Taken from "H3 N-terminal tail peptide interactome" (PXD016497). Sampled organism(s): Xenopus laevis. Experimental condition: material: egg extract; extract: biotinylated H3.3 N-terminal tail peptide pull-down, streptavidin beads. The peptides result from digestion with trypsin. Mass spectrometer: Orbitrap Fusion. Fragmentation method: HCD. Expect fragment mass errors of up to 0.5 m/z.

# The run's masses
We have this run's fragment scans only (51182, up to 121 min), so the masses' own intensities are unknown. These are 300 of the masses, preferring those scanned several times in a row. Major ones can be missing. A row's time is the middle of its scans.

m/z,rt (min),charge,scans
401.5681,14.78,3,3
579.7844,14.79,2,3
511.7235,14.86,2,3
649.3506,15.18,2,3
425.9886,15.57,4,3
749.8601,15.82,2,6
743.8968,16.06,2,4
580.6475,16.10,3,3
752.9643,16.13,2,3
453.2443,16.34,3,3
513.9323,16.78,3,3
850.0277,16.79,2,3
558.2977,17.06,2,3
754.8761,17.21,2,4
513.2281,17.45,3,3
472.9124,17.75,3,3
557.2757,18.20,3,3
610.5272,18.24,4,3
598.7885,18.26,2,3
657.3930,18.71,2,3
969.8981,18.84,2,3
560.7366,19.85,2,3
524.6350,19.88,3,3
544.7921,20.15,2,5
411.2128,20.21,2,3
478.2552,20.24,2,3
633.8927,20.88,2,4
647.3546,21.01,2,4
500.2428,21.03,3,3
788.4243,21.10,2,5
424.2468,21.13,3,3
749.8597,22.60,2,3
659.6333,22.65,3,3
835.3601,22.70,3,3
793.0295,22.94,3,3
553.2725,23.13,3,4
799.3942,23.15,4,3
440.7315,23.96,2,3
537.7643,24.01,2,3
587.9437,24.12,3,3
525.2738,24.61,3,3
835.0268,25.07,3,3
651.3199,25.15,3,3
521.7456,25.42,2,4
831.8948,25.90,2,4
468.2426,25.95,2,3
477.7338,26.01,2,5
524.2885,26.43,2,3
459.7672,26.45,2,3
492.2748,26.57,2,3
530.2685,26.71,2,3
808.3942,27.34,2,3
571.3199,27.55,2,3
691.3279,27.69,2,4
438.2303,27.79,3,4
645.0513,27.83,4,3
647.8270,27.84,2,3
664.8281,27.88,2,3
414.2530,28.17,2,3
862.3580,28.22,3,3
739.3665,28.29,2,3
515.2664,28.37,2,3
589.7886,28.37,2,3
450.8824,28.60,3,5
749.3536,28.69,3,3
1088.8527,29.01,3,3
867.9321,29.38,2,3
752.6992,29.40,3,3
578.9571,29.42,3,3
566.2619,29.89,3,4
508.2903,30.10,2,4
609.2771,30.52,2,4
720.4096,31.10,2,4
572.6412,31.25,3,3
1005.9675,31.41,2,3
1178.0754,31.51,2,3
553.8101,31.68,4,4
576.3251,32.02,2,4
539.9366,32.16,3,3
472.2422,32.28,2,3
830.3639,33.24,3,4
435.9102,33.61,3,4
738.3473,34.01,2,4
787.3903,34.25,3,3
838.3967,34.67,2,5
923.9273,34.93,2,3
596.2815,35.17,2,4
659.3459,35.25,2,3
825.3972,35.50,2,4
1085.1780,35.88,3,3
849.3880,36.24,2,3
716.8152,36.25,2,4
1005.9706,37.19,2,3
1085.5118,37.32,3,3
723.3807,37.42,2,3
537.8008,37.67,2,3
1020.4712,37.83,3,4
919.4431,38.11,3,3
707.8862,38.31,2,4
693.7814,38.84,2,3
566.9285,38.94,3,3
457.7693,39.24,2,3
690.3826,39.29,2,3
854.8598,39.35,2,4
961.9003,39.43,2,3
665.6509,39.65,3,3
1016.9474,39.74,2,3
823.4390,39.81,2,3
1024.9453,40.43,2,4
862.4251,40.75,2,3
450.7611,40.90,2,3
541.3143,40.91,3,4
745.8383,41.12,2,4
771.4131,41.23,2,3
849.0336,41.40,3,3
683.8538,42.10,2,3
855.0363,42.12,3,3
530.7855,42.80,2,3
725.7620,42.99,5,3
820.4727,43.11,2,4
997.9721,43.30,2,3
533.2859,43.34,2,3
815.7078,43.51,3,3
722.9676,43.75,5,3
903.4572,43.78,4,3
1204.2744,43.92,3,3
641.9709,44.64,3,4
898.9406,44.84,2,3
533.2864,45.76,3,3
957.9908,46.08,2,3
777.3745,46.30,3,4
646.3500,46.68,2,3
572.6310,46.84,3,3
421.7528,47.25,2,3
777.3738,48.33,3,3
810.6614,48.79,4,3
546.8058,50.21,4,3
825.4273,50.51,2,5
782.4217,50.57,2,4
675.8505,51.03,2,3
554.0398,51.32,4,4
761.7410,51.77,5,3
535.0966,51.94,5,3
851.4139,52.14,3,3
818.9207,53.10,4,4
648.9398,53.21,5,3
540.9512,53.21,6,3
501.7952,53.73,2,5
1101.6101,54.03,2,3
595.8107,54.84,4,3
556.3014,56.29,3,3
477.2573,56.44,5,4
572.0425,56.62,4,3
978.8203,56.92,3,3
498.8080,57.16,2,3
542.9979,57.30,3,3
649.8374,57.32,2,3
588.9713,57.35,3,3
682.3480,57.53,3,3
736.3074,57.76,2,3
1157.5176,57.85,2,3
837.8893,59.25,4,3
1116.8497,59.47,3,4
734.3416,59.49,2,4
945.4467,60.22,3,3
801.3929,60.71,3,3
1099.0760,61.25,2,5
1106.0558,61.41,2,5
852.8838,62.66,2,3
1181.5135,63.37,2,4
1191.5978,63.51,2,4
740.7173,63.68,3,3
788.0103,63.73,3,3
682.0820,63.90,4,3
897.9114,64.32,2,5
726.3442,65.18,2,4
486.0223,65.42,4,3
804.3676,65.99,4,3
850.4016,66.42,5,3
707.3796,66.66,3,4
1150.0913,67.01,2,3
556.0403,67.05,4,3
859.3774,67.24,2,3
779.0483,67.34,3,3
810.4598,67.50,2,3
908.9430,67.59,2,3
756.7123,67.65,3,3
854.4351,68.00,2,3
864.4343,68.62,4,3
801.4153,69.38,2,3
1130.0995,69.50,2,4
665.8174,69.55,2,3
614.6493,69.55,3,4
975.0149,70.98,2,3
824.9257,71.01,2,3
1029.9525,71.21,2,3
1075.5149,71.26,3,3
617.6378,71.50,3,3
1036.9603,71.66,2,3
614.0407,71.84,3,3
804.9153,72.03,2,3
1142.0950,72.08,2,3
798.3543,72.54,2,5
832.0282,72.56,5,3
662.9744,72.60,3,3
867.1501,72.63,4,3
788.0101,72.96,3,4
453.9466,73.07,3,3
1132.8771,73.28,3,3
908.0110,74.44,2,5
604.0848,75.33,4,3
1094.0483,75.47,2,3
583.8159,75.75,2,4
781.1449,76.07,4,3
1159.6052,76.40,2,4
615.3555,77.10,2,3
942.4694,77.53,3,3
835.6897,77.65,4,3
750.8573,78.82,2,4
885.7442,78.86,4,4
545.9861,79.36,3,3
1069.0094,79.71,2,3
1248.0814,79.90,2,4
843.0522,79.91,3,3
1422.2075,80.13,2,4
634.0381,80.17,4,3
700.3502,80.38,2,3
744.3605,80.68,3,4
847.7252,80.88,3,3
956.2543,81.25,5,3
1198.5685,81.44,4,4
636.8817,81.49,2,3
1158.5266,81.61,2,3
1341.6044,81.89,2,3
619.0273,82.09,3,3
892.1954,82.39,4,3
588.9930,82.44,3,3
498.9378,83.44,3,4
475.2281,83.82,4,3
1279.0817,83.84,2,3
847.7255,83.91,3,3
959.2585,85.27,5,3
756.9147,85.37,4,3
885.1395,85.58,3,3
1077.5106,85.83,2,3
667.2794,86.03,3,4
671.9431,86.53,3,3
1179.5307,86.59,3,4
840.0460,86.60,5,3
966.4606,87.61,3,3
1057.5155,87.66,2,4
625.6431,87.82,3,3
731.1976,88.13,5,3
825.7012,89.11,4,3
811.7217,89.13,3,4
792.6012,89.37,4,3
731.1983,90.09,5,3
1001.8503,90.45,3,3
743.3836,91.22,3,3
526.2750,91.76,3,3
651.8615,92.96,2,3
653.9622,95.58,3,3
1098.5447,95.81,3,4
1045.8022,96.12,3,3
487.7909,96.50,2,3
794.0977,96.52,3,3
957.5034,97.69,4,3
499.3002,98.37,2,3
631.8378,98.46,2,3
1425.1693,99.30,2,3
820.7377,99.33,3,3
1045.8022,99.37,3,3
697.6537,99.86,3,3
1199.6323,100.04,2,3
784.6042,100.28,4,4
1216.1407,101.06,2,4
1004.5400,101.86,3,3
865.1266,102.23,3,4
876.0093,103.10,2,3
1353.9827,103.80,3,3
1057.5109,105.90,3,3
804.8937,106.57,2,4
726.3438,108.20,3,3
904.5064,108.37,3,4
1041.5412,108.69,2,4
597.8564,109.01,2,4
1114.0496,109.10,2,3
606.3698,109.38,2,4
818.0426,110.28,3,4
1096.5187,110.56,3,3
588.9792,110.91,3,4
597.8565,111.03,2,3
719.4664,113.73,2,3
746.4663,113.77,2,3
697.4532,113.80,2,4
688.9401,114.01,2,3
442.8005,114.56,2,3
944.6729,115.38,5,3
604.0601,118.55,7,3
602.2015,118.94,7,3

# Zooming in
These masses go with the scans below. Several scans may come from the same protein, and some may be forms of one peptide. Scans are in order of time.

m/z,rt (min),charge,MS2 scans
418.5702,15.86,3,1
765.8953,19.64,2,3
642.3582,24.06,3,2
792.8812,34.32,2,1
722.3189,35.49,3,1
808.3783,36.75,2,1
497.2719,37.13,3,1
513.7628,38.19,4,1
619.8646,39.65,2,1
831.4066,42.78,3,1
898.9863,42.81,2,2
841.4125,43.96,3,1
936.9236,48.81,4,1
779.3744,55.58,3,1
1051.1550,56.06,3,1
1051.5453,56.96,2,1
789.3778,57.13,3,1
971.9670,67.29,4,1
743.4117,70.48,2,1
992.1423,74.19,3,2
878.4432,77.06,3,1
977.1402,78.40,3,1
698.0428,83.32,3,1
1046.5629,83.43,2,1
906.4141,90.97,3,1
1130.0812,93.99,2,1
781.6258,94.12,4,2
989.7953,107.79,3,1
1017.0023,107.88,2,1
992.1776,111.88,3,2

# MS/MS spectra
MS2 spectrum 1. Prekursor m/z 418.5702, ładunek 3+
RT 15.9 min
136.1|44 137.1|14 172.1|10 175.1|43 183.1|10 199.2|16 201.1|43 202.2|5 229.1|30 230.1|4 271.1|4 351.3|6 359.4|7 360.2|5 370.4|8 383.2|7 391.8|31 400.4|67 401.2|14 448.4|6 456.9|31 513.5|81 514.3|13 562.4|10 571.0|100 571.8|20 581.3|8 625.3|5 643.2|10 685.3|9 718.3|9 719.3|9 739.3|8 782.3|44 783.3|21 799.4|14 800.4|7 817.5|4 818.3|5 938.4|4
Assigned peaks: 175.1 is y1+; 799.4 is y6+; 400.4 is y6++; 456.9 is y7++; 513.5 is y8++; 571.0 is y9++; 229.1 is b2+; 685.3 is y5-NH3+; 201.1 is a2+; 800.4 is y6+ isotope
Potential peptides: {"IDIIPNRQER": "99%"}
Protein: a variant or close relative of Heat shock cognate protein HSP 90-beta (hsp90ab1, Q6AZV1)

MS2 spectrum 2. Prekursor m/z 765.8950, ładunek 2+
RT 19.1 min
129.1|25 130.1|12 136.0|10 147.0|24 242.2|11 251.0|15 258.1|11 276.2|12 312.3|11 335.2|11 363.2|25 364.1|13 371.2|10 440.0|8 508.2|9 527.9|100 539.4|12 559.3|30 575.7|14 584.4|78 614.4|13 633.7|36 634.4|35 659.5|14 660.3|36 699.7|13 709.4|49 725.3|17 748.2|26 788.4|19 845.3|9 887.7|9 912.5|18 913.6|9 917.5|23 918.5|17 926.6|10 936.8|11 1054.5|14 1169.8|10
Assigned peaks: 147.0 is y1+; 363.2 is y3+; 242.2 is b2+; 371.2 is b3+; 129.1 is y1-H2O+; 709.4 is y6-NH3+; 614.4 is b5-NH3+; 788.4 is b7-NH3+
Potential peptides: {"KLEEMSSILHESK": "45%", "other": "55%"}
Protein: Uncharacterized protein myb100496870.2provisional.L (myb100496870.2provisional.L, A0A8J1L6P4), if the peptide is right

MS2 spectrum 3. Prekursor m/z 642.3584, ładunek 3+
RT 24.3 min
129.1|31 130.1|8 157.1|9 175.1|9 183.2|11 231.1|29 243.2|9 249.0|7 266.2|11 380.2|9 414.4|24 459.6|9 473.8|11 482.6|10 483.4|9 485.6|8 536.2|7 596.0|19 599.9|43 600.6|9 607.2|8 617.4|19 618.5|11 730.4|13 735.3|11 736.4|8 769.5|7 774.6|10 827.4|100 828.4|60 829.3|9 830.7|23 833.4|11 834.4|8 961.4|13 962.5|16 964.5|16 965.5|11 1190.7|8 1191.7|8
Assigned peaks: 175.1 is y1+; 617.4 is y5+; 730.4 is y6+; 827.4 is y7+; 414.4 is y7++; 964.5 is y8+; 482.6 is y8++; 1190.7 is y10+; 596.0 is y10++; 830.7 is y14++; 599.9 is y15+++; 266.2 is b2+; 735.3 is b6+; 961.4 is b8+; 157.1 is y1-H2O+; 249.0 is b2-NH3+; 828.4 is y7+ isotope; 965.5 is y8+ isotope
Potential peptides: {"KHLEINPEHPIVETLR": "90%"}
Protein: Heat shock cognate protein HSP 90-beta (hsp90ab1, Q6AZV1)

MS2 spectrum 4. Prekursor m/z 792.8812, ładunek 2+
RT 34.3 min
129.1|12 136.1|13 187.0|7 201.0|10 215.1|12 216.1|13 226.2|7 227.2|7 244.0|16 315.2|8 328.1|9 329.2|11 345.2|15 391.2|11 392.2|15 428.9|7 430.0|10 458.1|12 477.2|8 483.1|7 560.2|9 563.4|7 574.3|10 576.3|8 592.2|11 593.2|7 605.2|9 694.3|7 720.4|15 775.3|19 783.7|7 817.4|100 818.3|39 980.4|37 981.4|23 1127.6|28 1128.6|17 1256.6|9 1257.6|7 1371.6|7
Assigned peaks: 392.2 is y4+; 592.2 is y6+; 720.4 is y7+; 817.4 is y8+; 980.4 is y9+; 1127.6 is y10+; 1256.6 is y11+; 215.1 is b2+; 329.2 is b3+; 458.1 is b4+; 605.2 is b5+; 129.1 is y1-H2O+; 574.3 is y6-H2O+; 187.0 is a2+; 783.7 is precursor-H2O++; 136.1 is imm(Y); 818.3 is y8+ isotope; 981.4 is y9+ isotope; 1128.6 is y10+ isotope; 1257.6 is y11+ isotope
Potential peptides: {"LTNEFYPQAEGSTK": "99%"}
Protein: Eukaryotic translation initiation factor 3 subunit B (eif3b, Q569Z1)

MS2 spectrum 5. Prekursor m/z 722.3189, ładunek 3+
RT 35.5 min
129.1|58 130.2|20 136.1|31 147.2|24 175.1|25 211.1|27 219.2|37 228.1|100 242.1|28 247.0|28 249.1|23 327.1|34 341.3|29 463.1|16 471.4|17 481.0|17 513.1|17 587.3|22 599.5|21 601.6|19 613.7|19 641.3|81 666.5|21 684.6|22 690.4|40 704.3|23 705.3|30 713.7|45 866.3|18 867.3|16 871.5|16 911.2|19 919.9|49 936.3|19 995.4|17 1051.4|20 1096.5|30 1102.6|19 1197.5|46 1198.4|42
Assigned peaks: 147.2 is y1+; 641.3 is y5+; 936.3 is y8+; 1051.4 is y9+; 871.5 is y15++; 919.9 is y16++; 613.7 is y16+++; 228.1 is b2+; 327.1 is b3+; 129.1 is y1-H2O+; 690.4 is y12-H2O++; 211.1 is b2-NH3+; 1096.5 is b10-H2O+; 136.1 is imm(Y)
Potential peptides: {"VQVPNDDAQFDASHYDSEK": "90%"}
Protein: Histone-binding protein RBBP7 (rbbp7, Q8AVH1)

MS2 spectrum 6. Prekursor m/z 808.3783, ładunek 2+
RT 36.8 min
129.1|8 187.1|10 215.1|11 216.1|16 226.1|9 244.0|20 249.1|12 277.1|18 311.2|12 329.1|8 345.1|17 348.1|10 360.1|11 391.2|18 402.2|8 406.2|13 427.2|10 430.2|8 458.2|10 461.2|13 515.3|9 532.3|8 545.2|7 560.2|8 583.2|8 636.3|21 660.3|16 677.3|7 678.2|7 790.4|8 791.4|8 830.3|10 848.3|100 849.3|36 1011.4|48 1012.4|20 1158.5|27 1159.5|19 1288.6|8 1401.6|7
Assigned peaks: 406.2 is y4+; 636.3 is y6+; 848.3 is y8+; 1011.4 is y9+; 1158.5 is y10+; 1401.6 is y12+; 215.1 is b2+; 329.1 is b3+; 458.2 is b4+; 129.1 is y1-H2O+; 830.3 is y8-H2O+; 311.2 is b3-H2O+; 187.1 is a2+; 430.2 is a4+; 849.3 is y8+ isotope; 1012.4 is y9+ isotope; 1159.5 is y10+ isotope
Potential peptides: {"ITNEFYPDTEGTTK": "99%"}
Protein: a variant or close relative of Eukaryotic translation initiation factor 3 subunit B (eif3b, Q569Z1)

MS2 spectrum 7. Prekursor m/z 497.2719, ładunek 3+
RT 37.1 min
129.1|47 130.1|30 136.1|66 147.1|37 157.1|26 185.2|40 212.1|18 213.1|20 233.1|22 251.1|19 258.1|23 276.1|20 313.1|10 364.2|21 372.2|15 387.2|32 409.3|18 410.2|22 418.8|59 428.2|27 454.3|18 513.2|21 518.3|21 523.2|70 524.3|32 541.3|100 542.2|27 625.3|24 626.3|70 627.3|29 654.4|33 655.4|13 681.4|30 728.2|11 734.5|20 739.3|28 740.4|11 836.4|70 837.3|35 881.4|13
Assigned peaks: 147.1 is y1+; 409.3 is y3+; 625.3 is y5+; 739.3 is y6+; 836.4 is y7+; 418.8 is y7++; 454.3 is b4+; 654.4 is b6+; 523.2 is b5-H2O+; 129.1 is a1+ or y1-H2O+; 313.1 is a3+ or y5++; 541.3 is b5+ or b10++; 136.1 is imm(Y); 655.4 is b6+ isotope; 740.4 is y6+ isotope; 837.3 is y7+ isotope
Potential peptides: {"RSPLSIPNTDYVK": "99%"}
Protein: Interferon-inducible double-stranded RNA-dependent protein kinase activator A homolog A (prkra-a, Q7ZYA5) (or a close relative)

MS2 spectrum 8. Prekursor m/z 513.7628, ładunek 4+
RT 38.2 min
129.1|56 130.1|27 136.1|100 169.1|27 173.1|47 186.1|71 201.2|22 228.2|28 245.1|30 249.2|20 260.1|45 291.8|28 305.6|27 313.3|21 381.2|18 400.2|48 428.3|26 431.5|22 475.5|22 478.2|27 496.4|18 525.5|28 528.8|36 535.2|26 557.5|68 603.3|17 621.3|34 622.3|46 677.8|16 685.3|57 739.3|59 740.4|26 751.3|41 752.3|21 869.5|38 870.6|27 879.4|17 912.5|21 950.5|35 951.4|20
Assigned peaks: 381.2 is y3+; 478.2 is y4+; 535.2 is y5+; 622.3 is y6+; 751.3 is y7+; 879.4 is y8+; 950.5 is y9+; 525.5 is y10++; 400.2 is b3+; 305.6 is b5++; 739.3 is b6+; 129.1 is y1-H2O+; 136.1 is imm(Y); 740.4 is b6+ isotope; 752.3 is y7+ isotope; 951.4 is y9+ isotope
Potential peptides: {"GWRLPEYTVAQESGPPHK": "99%"}
Protein: Interferon-inducible double-stranded RNA-dependent protein kinase activator A homolog A (prkra-a, Q7ZYA5) (or a close relative)

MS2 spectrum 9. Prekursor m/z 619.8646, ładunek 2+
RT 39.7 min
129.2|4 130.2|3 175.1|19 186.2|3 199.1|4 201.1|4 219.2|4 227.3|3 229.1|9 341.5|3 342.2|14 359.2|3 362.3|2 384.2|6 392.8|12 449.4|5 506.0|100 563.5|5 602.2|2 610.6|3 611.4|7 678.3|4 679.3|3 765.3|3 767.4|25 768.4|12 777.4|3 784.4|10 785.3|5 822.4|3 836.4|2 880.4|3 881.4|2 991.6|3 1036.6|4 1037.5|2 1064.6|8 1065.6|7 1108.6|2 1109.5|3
Assigned peaks: 175.1 is y1+; 784.4 is y6+; 392.8 is y6++; 449.4 is y7++; 506.0 is y8++; 563.5 is y9++; 229.1 is b2+; 342.2 is b3+; 822.4 is b7+; 1064.6 is b9+; 767.4 is y6-NH3+; 880.4 is y7-NH3+; 1108.6 is y9-NH3+; 201.1 is a2+; 1036.6 is a9+; 768.4 is y6-NH3+ isotope; 785.3 is y6+ isotope; 881.4 is y7-NH3+ isotope
Potential peptides: {"IDIIPNRLER": "99%"}
Protein: Heat shock cognate protein HSP 90-beta (hsp90ab1, Q6AZV1)

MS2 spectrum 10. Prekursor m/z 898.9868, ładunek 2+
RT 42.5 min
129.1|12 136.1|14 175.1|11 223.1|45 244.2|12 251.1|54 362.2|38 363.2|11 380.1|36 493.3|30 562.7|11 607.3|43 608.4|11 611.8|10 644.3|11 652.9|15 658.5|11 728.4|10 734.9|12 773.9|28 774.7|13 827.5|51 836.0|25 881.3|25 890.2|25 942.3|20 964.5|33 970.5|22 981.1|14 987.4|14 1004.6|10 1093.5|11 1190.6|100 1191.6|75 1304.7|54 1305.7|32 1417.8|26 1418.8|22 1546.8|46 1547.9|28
Relative to scan 3, this peptide measures about 128.09 Da lighter. The peaks in common include that scan's y1+, y7+, y8+ and y10+. Shifted by that mass: scan 3's b6+ to 607.3 (b5+ here).
Assigned peaks: 175.1 is y1+; 827.5 is y7+; 964.5 is y8+; 1093.5 is y9+; 1190.6 is y10+; 1304.7 is y11+; 652.9 is y11++; 1417.8 is y12+; 1546.8 is y13+; 773.9 is y13++; 251.1 is b2+; 380.1 is b3+; 493.3 is b4+; 607.3 is b5+; 970.5 is b8+; 362.2 is b3-H2O+; 223.1 is a2+; 890.2 is precursor-H2O++; 363.2 is b3-H2O+ isotope; 608.4 is b5+ isotope; 1191.6 is y10+ isotope; 1305.7 is y11+ isotope; 1418.8 is y12+ isotope; 1547.9 is y13+ isotope
Potential peptides: {"HLEINPEHPIVETLR": "99%"}
Protein: Heat shock cognate protein HSP 90-beta (hsp90ab1, Q6AZV1)

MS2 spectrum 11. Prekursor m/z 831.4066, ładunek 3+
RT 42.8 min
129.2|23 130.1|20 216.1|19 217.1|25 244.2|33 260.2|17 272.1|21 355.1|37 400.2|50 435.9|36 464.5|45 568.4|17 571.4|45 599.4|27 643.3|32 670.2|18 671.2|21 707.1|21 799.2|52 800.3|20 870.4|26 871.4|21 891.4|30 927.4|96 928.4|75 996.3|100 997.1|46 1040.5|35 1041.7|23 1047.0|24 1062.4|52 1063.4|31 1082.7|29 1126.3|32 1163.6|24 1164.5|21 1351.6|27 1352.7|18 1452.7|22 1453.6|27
Assigned peaks: 260.2 is y2+; 1062.4 is y10+; 1163.6 is y11+; 1351.6 is y13+; 1452.7 is y14+; 599.4 is b7+; 400.2 is b9++; 870.4 is b10+; 435.9 is b10++; 927.4 is b11+; 464.5 is b11++; 1040.5 is b12+; 571.4 is b13++; 707.1 is b16-H2O++; 129.2 is a1+; 670.2 is b8+ or y6-H2O+; 1041.7 is b12+ isotope; 1063.4 is y10+ isotope; 1164.5 is y11+ isotope; 1352.7 is y13+ isotope
Potential peptides: {"RAAAASAAEAGITSTTGDDSDEALLK": "90%"}
Protein: a variant or close relative of 26S proteasome non-ATPase regulatory subunit 4 (Xrpn10c, Q7ZTP3)

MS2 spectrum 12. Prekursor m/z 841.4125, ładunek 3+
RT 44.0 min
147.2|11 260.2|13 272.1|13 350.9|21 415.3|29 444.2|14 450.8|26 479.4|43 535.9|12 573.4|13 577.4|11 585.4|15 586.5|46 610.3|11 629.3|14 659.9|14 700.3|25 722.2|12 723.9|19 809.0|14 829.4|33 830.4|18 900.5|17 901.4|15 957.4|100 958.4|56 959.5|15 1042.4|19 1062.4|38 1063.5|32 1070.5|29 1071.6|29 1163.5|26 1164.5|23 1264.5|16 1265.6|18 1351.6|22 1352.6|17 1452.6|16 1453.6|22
Assigned peaks: 147.2 is y1+; 260.2 is y2+; 444.2 is y4+; 573.4 is y5+; 1062.4 is y10+; 1163.5 is y11+; 1264.5 is y12+; 1351.6 is y13+; 1452.6 is y14+; 629.3 is b7+; 700.3 is b8+; 350.9 is b8++; 829.4 is b9+; 415.3 is b9++; 900.5 is b10+; 450.8 is b10++; 957.4 is b11+; 479.4 is b11++; 1070.5 is b12+; 535.9 is b12++; 586.5 is b13++; 577.4 is b13-H2O++; 830.4 is b9+ isotope; 958.4 is b11+ isotope; 1063.5 is y10+ isotope; 1164.5 is y11+ isotope; 1352.6 is y13+ isotope
Potential peptides: {"RATAASAAEAGITSTTGDDSDEALLK": "99%"}
Protein: 26S proteasome non-ATPase regulatory subunit 4 (Xrpn10c, Q7ZTP3)

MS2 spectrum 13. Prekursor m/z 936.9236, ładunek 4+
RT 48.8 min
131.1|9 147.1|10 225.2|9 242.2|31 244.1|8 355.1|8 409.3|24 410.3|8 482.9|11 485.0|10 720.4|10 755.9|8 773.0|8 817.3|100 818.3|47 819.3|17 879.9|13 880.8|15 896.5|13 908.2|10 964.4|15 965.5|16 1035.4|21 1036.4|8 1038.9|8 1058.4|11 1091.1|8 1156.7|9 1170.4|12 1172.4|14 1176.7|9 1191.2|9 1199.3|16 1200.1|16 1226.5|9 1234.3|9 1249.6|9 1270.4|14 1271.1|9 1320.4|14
Assigned peaks: 147.1 is y1+; 720.4 is y7+; 817.3 is y8+; 964.4 is y9+; 482.9 is y9++; 1035.4 is y10+; 242.2 is b2+; 225.2 is b2-NH3+; 818.3 is y8+ isotope; 1036.4 is y10+ isotope
Potential peptides: {"LQSPEQEEEDGEKHMNGVVEENEAAFPGENSVSK at M+1": "85%", "other": "15%"}
Protein: a variant or close relative of Methionine aminopeptidase 2 (METAP2, A0A974DBE3)

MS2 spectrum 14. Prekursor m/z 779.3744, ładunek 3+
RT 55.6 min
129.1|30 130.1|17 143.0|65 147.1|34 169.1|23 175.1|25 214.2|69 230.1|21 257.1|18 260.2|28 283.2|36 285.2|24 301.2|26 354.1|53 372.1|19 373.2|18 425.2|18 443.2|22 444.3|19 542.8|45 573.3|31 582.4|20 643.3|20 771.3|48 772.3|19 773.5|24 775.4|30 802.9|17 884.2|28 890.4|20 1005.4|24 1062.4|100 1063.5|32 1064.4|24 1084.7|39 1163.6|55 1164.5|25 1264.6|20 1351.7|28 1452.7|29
Compared with scan 11, this peptide measures about 156.10 Da lighter. Shared peaks include that scan's y2+, y10+, y11+, y13+ and y14+. Shifted by that mass: scan 11's b7+ to 443.2 (b6+ here), b11+ to 771.3 (b10+ here), b12+ to 884.2 (b11+ here).
Assigned peaks: 147.1 is y1+; 260.2 is y2+; 573.3 is y5+; 775.4 is y7+; 890.4 is y8+; 1005.4 is y9+; 1062.4 is y10+; 1163.6 is y11+; 582.4 is y11++; 1264.6 is y12+; 1351.7 is y13+; 1452.7 is y14+; 143.0 is b2+; 214.2 is b3+; 285.2 is b4+; 372.1 is b5+; 443.2 is b6+; 643.3 is b8+; 771.3 is b10+; 884.2 is b11+; 129.1 is y1-H2O+; 802.9 is y16-H2O++; 354.1 is b5-H2O+; 425.2 is b6-H2O+; 257.1 is a4+; 773.5 is precursor-H2O+++; 772.3 is b10+ isotope; 1063.5 is y10+ isotope; 1164.5 is y11+ isotope
Potential peptides: {"AAAASAAEAGITSTTGDDSDEALLK": "99%"}
Protein: a variant or close relative of 26S proteasome non-ATPase regulatory subunit 4 (Xrpn10c, Q7ZTP3)

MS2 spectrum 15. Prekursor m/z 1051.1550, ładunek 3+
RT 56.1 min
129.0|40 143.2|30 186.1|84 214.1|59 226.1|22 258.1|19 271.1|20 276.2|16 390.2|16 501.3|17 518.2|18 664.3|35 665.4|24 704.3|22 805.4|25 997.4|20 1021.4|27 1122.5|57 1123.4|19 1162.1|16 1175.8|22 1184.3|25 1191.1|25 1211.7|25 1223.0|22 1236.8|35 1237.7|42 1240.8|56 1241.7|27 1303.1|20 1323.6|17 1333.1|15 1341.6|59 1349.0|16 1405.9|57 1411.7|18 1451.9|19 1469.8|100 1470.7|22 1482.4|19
Assigned peaks: 276.2 is y2+; 390.2 is y3+; 518.2 is y4+; 704.3 is y6+; 805.4 is y7+; 1021.4 is y9+; 1122.5 is y10+; 1341.6 is y24++; 1405.9 is y25++; 1469.8 is y27++; 214.1 is b2+; 271.1 is b3+; 129.0 is y1-H2O+; 258.1 is y2-H2O+; 501.3 is y4-NH3+; 186.1 is a2+; 1123.4 is y10+ isotope
Potential peptides: {"NVGAEGEDTNIRDLTEDSITSETSVQNEK": "90%"}
Protein: non-specific serine/threonine protein kinase (nek1.L, A0A8J1MUY7)

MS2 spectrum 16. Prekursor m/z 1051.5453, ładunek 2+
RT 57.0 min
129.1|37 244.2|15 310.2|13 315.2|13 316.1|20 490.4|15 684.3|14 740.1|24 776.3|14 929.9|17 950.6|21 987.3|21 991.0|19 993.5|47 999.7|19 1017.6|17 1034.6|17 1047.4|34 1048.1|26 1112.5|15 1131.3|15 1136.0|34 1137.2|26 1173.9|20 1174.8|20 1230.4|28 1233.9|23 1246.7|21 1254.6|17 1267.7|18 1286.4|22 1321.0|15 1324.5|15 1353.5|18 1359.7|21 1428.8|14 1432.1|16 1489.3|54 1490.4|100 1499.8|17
Assigned peaks: no ion series assigned
Potential peptides: unidentified

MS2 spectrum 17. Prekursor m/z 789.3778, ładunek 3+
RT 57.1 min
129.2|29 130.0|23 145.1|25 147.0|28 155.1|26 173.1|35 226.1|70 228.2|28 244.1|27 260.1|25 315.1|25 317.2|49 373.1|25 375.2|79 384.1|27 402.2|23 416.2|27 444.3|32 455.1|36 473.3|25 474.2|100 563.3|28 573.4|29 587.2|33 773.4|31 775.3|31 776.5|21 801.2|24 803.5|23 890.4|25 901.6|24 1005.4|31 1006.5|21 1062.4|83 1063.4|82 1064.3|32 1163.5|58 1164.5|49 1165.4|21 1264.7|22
Compared with scan 12, this peptide measures about 156.10 Da lighter. The peaks in common include that scan's y1+, y2+, y4+, y5+, y10+, y11+ and y12+. Shifted by that mass: that scan's b7+ to 473.3 (b6+ here), b11+ to 801.2 (b10+ here).
Assigned peaks: 147.0 is y1+; 260.1 is y2+; 444.3 is y4+; 573.4 is y5+; 775.3 is y7+; 890.4 is y8+; 1005.4 is y9+; 1062.4 is y10+; 1163.5 is y11+; 1264.7 is y12+; 173.1 is b2+; 244.1 is b3+; 315.1 is b4+; 402.2 is b5+; 473.3 is b6+; 801.2 is b10+; 155.1 is b2-H2O+; 226.1 is b3-H2O+; 384.1 is b5-H2O+; 145.1 is a2+; 773.4 is a10+; 373.1 is y3+ or b9++; 1006.5 is y9+ isotope; 1164.5 is y11+ isotope
Potential peptides: {"ATAASAAEAGITSTTGDDSDEALLK": "99%"}
Protein: 26S proteasome non-ATPase regulatory subunit 4 (Xrpn10c, Q7ZTP3)

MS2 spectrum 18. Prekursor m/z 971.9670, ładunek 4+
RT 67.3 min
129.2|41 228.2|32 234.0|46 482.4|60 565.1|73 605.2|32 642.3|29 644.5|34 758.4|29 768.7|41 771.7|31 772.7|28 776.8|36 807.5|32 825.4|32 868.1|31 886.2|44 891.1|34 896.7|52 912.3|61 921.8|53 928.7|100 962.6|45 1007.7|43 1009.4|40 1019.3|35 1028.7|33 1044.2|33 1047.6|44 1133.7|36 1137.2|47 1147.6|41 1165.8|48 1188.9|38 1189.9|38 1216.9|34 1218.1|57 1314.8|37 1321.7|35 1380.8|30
Assigned peaks: no ion series assigned
Potential peptides: unidentified

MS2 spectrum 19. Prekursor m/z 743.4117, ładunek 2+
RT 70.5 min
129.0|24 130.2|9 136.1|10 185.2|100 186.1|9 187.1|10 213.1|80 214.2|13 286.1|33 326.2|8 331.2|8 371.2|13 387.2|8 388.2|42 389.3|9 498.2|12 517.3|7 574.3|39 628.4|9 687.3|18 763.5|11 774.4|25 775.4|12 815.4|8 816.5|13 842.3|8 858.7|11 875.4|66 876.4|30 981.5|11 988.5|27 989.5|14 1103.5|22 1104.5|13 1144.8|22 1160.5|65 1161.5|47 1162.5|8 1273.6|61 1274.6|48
Assigned peaks: 331.2 is y3+; 388.2 is y4+; 517.3 is y5+; 574.3 is y6+; 687.3 is y7+; 774.4 is y8+; 875.4 is y9+; 988.5 is y10+; 1103.5 is y11+; 1160.5 is y12+; 1273.6 is y13+; 213.1 is b2+; 326.2 is b3+; 498.2 is b5+; 129.0 is y1-H2O+; 371.2 is y4-NH3+; 628.4 is y13-H2O++; 185.2 is a2+; 389.3 is y4+ isotope; 775.4 is y8+ isotope; 876.4 is y9+ isotope; 989.5 is y10+ isotope; 1104.5 is y11+ isotope; 1161.5 is y12+ isotope; 1274.6 is y13+ isotope
Potential peptides: {"LVIGDITSLGEGPSK": "99%"}
Protein: Interferon-inducible double-stranded RNA-dependent protein kinase activator A homolog A (prkra-a, Q7ZYA5) (or a close relative)

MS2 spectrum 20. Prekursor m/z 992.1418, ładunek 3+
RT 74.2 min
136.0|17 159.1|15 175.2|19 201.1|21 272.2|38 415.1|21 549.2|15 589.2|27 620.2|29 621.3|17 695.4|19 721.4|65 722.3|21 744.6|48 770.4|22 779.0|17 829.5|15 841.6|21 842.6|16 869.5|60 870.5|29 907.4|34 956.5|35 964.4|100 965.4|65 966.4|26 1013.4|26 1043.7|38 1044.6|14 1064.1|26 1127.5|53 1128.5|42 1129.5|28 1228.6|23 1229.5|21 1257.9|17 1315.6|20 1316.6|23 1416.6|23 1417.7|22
Assigned peaks: 175.2 is y1+; 549.2 is y4+; 620.2 is y5+; 721.4 is y6+; 907.4 is y7+; 964.4 is y8+; 1127.5 is y9+; 1315.6 is y11+; 1416.6 is y12+; 201.1 is b2+; 770.4 is b7+; 869.5 is b8+; 956.5 is b9+; 1043.7 is b10+; 272.2 is a3+; 841.6 is a8+; 1228.6 is y10+ or y22-H2O++; 136.0 is imm(Y); 159.1 is imm(W); 722.3 is y6+ isotope; 870.5 is b8+ isotope; 965.4 is y8+ isotope; 1044.6 is b10+ isotope; 1128.5 is y9+ isotope; 1417.7 is y12+ isotope
Potential peptides: {"VTVSNRLVSSPCCIVTSTYGWTANMER": "99%"}
Protein: Heat shock cognate protein HSP 90-beta (hsp90ab1, Q6AZV1)

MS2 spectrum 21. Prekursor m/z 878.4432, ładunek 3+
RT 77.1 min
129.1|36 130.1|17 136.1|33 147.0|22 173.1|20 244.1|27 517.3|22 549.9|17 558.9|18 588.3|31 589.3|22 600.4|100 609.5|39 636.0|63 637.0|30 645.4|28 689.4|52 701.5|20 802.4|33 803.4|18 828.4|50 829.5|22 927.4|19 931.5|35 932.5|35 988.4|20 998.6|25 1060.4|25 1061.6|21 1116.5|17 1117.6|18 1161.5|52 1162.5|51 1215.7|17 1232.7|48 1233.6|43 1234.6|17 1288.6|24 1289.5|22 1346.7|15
Assigned peaks: 147.0 is y1+; 517.3 is y4+; 588.3 is y5+; 689.4 is y6+; 802.4 is y7+; 931.5 is y8+; 1060.4 is y9+; 1161.5 is y10+; 1232.7 is y11+; 988.4 is b9+; 558.9 is b11++; 609.5 is b12++; 1288.6 is b13+; 701.5 is b14++; 129.1 is y1-H2O+; 600.4 is b12-H2O++; 636.0 is b13-H2O++; 1116.5 is b11+ or y21++; 803.4 is y7+ isotope; 1061.6 is y9+ isotope; 1233.6 is y11+ isotope; 1289.5 is b13+ isotope
Potential peptides: {"TGQDTEKDLGATAIATEEITAQLEK": "99%"}
Protein: Methionine aminopeptidase 2 (METAP2, A0A974DBE3)

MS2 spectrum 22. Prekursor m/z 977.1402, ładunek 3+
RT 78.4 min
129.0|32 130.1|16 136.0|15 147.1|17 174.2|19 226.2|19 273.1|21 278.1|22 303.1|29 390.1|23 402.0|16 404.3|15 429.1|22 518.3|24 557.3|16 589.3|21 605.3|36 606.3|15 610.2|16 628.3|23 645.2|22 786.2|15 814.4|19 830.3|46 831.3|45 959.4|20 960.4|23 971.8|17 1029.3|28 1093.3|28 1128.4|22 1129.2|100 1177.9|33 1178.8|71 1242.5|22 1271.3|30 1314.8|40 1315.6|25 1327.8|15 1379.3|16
Assigned peaks: 147.1 is y1+; 278.1 is y2+; 605.3 is y5+; 830.3 is y7+; 1314.8 is y12+; 1093.3 is y19++; 1128.4 is y20++; 1177.9 is y21++; 1242.5 is y22++; 174.2 is b1+; 303.1 is b2+; 390.1 is b3+; 589.3 is b10++; 129.0 is y1-H2O+; 429.1 is b4-H2O+; 557.3 is b5-H2O+; 606.3 is y5+ isotope; 1315.6 is y12+ isotope
Potential peptides: {"[Acetyl]-MESGQVAEFRPVELGGQELPKPDDMK": "90%"}
Protein: HSac2 domain-containing protein (XELAEV_18029605mg, A0A974CSD8)

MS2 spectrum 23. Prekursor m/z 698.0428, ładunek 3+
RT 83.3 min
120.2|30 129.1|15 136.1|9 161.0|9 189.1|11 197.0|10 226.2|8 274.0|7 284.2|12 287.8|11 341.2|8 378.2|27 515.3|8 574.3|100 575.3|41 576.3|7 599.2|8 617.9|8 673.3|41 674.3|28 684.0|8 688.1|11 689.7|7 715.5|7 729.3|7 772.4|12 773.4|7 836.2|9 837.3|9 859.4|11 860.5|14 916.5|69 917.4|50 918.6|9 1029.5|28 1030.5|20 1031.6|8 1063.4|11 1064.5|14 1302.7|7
Assigned peaks: 378.2 is y4+; 574.3 is y6+; 287.8 is y6++; 673.3 is y7+; 772.4 is y8+; 859.4 is y9+; 1063.4 is y11+; 189.1 is b2+; 1029.5 is b9+; 515.3 is b9++; 129.1 is y1-H2O+; 284.2 is b3-H2O+; 1302.7 is b12-H2O+; 161.0 is a2+; 916.5 is y10+ or b8+; 120.2 is imm(F); 575.3 is y6+ isotope; 1030.5 is b9+ isotope
Potential peptides: {"TSLEKELDLFGSVVPVSGSK": "90%"}
Protein: LOC733260 protein (LOC733260, Q4V7N9)

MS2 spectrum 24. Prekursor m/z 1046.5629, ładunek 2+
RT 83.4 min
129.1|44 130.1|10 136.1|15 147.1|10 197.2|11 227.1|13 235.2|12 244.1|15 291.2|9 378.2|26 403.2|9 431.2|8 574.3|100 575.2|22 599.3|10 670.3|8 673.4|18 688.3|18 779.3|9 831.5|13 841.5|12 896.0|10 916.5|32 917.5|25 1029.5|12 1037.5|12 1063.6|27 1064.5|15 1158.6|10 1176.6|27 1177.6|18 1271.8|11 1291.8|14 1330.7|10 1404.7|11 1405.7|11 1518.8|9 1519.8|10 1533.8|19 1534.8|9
Same neutral mass as scan 23, in a different charge state and at about the same time. Recurring here: that scan's b9+, y4+, y6+, y7+ and y11+.
Assigned peaks: 147.1 is y1+; 291.2 is y3+; 378.2 is y4+; 574.3 is y6+; 673.4 is y7+; 1063.6 is y11+; 1291.8 is y13+; 1404.7 is y14+; 1533.8 is y15+; 831.5 is y16++; 896.0 is y17++; 431.2 is b4+; 688.3 is b6+; 1029.5 is b9+; 1518.8 is b14+; 129.1 is y1-H2O+; 841.5 is y9-H2O+; 670.3 is b6-H2O+; 1158.6 is b10-H2O+; 403.2 is a4+; 916.5 is y10+ or b8+; 1176.6 is y12+ or b10+; 1037.5 is precursor-H2O++; 575.2 is y6+ isotope; 1064.5 is y11+ isotope; 1405.7 is y14+ isotope; 1519.8 is b14+ isotope; 1534.8 is y15+ isotope
Potential peptides: {"TSLEKELDLFGSVVPVSGSK": "99%"}
Protein: LOC733260 protein (LOC733260, Q4V7N9)

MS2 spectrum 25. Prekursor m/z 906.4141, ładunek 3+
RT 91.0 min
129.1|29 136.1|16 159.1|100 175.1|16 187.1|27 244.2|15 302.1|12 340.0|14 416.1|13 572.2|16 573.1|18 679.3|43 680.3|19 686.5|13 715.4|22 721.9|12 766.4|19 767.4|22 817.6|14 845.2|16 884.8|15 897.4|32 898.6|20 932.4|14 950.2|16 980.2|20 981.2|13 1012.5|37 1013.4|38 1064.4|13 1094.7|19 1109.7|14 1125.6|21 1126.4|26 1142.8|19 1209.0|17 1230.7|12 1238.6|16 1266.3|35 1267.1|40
Assigned peaks: 175.1 is y1+; 679.3 is y5+; 766.4 is y6+; 897.4 is y7+; 1012.5 is y8+; 1125.6 is y9+; 1238.6 is y10+; 1209.0 is y21++; 1266.3 is y22++; 187.1 is b2+; 302.1 is b3+; 416.1 is b5+; 159.1 is a2+; 136.1 is imm(Y); 680.3 is y5+ isotope; 898.6 is y7+ isotope
Potential peptides: {"SVDGGDNIMMSKEDLLDMSPMYLR": "90%"}
Protein: protein-arginine deiminase (padi2.S, Q7ZWR3)

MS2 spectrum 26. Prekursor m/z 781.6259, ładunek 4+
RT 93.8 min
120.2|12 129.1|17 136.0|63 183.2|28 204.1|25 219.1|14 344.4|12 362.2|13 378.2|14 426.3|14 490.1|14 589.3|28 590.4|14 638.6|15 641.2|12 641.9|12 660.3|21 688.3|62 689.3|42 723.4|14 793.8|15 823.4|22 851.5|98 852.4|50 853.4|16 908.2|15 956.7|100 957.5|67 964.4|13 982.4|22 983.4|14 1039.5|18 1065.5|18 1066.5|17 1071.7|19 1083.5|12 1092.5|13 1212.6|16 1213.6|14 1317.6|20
Assigned peaks: 204.1 is y2+; 723.4 is y6+; 362.2 is y6++; 964.4 is y8+; 1092.5 is y9+; 793.8 is y13++; 908.2 is y15++; 956.7 is y16++; 1317.6 is y22++; 490.1 is b4+; 589.3 is b5+; 688.3 is b6+; 426.3 is b7++; 982.4 is b8+; 1083.5 is b9+; 1212.6 is b10+; 1065.5 is b9-H2O+; 660.3 is a6+; 823.4 is a7+; 129.1 is a1+ or y1-H2O+; 851.5 is y14++ or b7+; 1071.7 is y18++ or b18-H2O++; 120.2 is imm(F); 136.0 is imm(Y); 590.4 is b5+ isotope; 983.4 is b8+ isotope; 1213.6 is b10+ isotope
Potential peptides: {"RGFEVVYMTEPIDEYCVQQLKEFDGK": "99%"}
Protein: Heat shock cognate protein HSP 90-beta (hsp90ab1, Q6AZV1)

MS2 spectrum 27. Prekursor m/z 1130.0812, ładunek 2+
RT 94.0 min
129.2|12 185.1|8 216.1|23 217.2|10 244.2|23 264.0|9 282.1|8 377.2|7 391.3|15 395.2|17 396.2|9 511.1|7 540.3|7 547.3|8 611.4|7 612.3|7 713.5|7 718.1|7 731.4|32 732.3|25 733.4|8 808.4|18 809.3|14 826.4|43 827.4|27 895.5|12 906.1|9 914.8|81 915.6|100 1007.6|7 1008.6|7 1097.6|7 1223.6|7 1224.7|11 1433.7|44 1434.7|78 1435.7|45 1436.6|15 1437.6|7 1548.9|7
Assigned peaks: 244.2 is y2+; 391.3 is y3+; 547.3 is y5+; 731.4 is y7+; 1007.6 is y9+; 1223.6 is y11+; 1433.7 is y13+; 914.8 is y17++; 216.1 is b2+; 826.4 is b8+; 713.5 is y7-H2O+; 511.1 is b5-H2O+; 895.5 is a9+; 1224.7 is a12+; 808.4 is b8-H2O+ or y15-H2O++; 827.4 is b8+ isotope
Potential peptides: {"SQTDPPSIPISELYPSGVFPK": "99%"}
Protein: Methionine aminopeptidase 2 (METAP2, A0A974DBE3)

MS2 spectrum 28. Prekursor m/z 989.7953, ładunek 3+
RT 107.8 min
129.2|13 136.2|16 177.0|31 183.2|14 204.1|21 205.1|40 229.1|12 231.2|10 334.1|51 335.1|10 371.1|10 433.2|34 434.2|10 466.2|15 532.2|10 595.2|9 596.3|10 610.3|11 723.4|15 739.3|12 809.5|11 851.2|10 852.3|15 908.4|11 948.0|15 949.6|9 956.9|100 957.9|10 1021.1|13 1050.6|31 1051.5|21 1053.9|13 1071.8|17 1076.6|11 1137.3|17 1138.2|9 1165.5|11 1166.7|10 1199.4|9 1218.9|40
Relative to scan 26, this peptide measures about 156.11 Da lighter. The peaks in common include that scan's y2+, y6+, y15++ and y16++. Shifted by that mass: that scan's b4+ to 334.1 (b3+ here), b5+ to 433.2 (b4+ here), b6+ to 532.2 (b5+ here).
Assigned peaks: 204.1 is y2+; 466.2 is y4+; 595.2 is y5+; 723.4 is y6+; 596.3 is y10++; 851.2 is y14++; 908.4 is y15++; 956.9 is y16++; 1021.1 is y17++; 1071.8 is y18++; 1137.3 is y19++; 1218.9 is y20++; 205.1 is b2+; 334.1 is b3+; 433.2 is b4+; 532.2 is b5+; 177.0 is a2+; 136.2 is imm(Y); 434.2 is b4+ isotope
Potential peptides: {"GFEVVYMTEPIDEYCVQQLKEFDGK": "99%"}
Protein: Heat shock cognate protein HSP 90-beta (hsp90ab1, Q6AZV1)

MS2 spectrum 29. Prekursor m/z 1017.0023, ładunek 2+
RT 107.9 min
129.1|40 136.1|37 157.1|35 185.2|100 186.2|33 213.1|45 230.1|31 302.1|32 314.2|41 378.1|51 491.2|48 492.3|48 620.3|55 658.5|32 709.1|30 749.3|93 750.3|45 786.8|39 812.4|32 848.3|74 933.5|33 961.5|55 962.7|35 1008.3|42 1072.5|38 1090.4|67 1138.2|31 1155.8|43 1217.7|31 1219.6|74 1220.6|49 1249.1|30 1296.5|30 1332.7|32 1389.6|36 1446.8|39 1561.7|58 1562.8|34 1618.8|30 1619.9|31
Assigned peaks: 378.1 is y4+; 491.2 is y5+; 620.3 is y6+; 749.3 is y7+; 848.3 is y8+; 961.5 is y9+; 1090.4 is y10+; 1219.6 is y11+; 1332.7 is y12+; 1389.6 is y13+; 1446.8 is y14+; 1561.7 is y15+; 1618.8 is y16+; 185.2 is b2+; 314.2 is b3+; 1072.5 is b11+; 129.1 is y1-H2O+; 157.1 is a2+; 1008.3 is precursor-H2O++; 750.3 is y7+ isotope; 962.7 is y9+ isotope; 1220.6 is y11+ isotope; 1562.8 is y15+ isotope; 1619.9 is y16+ isotope
Potential peptides: {"LAETGDGGLEELVEELSSGK": "99%"}
Protein: Drebrin-like protein A (dbnl-a, Q7ZXQ9) (or a close relative)

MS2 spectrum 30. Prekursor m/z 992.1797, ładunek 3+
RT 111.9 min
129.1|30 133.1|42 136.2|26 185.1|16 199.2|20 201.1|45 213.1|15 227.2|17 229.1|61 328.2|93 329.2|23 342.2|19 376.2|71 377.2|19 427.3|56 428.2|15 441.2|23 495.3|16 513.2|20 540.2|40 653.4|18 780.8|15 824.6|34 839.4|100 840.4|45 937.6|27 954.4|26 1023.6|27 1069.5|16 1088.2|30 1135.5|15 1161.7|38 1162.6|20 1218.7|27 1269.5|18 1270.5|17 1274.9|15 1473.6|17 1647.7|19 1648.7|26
Assigned peaks: 376.2 is y3+; 513.2 is y4+; 839.4 is y7+; 954.4 is y8+; 1069.5 is y9+; 1269.5 is y11+; 1473.6 is y13+; 780.8 is y14++; 1647.7 is y15+; 824.6 is y15++; 937.6 is y17++; 1023.6 is y19++; 1088.2 is y20++; 1161.7 is y21++; 1274.9 is y23++; 229.1 is b2+; 328.2 is b3+; 427.3 is b4+; 540.2 is b5+; 653.4 is b6+; 495.3 is y4-H2O+; 201.1 is a2+; 377.2 is y3+ isotope; 428.2 is b4+ isotope; 840.4 is y7+ isotope; 1270.5 is y11+ isotope
Potential peptides: {"DLVVLLFETALLSSGFSLDDPQTHSNR": "99%"}
Protein: Heat shock cognate protein HSP 90-beta (hsp90ab1, Q6AZV1)

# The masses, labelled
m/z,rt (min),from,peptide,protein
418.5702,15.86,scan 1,IDIIPNRQER,a variant or close relative of hsp90ab1
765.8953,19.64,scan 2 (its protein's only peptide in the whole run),KLEEMSSILHESK (only a guess),"Uncharacterized protein myb100496870.2provisional.L (A0A8J1L6P4), if the peptide is right (rests on one peptide)"
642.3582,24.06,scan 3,KHLEINPEHPIVETLR,hsp90ab1
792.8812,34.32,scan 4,LTNEFYPQAEGSTK,eif3b
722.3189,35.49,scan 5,VQVPNDDAQFDASHYDSEK,rbbp7
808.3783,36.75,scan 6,ITNEFYPDTEGTTK,a variant or close relative of eif3b
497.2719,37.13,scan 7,RSPLSIPNTDYVK,prkra-a (or a close relative)
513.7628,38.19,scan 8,GWRLPEYTVAQESGPPHK,prkra-a (or a close relative)
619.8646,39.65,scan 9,IDIIPNRLER,hsp90ab1
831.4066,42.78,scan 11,RAAAASAAEAGITSTTGDDSDEALLK,a variant or close relative of Xrpn10c
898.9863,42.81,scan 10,HLEINPEHPIVETLR,hsp90ab1
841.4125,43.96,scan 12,RATAASAAEAGITSTTGDDSDEALLK,Xrpn10c
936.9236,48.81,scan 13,LQSPEQEEEDGEKHMNGVVEENEAAFPGENSVSK at M+1,a variant or close relative of METAP2
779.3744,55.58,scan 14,AAAASAAEAGITSTTGDDSDEALLK,a variant or close relative of Xrpn10c
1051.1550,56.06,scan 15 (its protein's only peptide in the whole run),NVGAEGEDTNIRDLTEDSITSETSVQNEK,nek1.L (rests on one peptide)
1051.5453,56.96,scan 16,unknown,-
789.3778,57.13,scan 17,ATAASAAEAGITSTTGDDSDEALLK,Xrpn10c
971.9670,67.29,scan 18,unknown,-
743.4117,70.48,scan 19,LVIGDITSLGEGPSK,prkra-a (or a close relative)
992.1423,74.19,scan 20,VTVSNRLVSSPCCIVTSTYGWTANMER,hsp90ab1
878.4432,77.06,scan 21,TGQDTEKDLGATAIATEEITAQLEK,METAP2
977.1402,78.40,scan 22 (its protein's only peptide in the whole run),[Acetyl]-MESGQVAEFRPVELGGQELPKPDDMK,HSac2 domain-containing protein (A0A974CSD8) (rests on one peptide)
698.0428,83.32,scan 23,TSLEKELDLFGSVVPVSGSK,LOC733260 protein (Q4V7N9)
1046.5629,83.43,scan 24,TSLEKELDLFGSVVPVSGSK,LOC733260 protein (Q4V7N9)
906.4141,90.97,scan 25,SVDGGDNIMMSKEDLLDMSPMYLR,padi2.S
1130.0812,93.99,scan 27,SQTDPPSIPISELYPSGVFPK,METAP2
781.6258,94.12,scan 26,RGFEVVYMTEPIDEYCVQQLKEFDGK,hsp90ab1
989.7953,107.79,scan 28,GFEVVYMTEPIDEYCVQQLKEFDGK,hsp90ab1
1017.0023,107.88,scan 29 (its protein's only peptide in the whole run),LAETGDGGLEELVEELSSGK,dbnl-a (or a close relative) (rests on one peptide)
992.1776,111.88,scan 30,DLVVLLFETALLSSGFSLDDPQTHSNR,hsp90ab1

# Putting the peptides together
- Scans 1, 3, 9, 10, 20, 26, 28 and 30: 8 peptides of Heat shock cognate protein HSP 90-beta (hsp90ab1, Q6AZV1) or of its close relatives.
- Scans 4 and 6: 2 peptides of Eukaryotic translation initiation factor 3 subunit B (eif3b, Q569Z1) or of its close relatives.
- Scans 7, 8 and 19: 3 peptides of Interferon-inducible double-stranded RNA-dependent protein kinase activator A homolog A (prkra-a, Q7ZYA5). These scans cover residues 67-81, 136-153 and 227-239 of its 309 residues. Each could also come from a close relative.
- Scans 11, 12, 14 and 17: 4 peptides of 26S proteasome non-ATPase regulatory subunit 4 (Xrpn10c, Q7ZTP3) or of its close relatives.
- Scans 13, 21 and 27: 3 peptides of Methionine aminopeptidase 2 (METAP2, A0A974DBE3) or of its close relatives.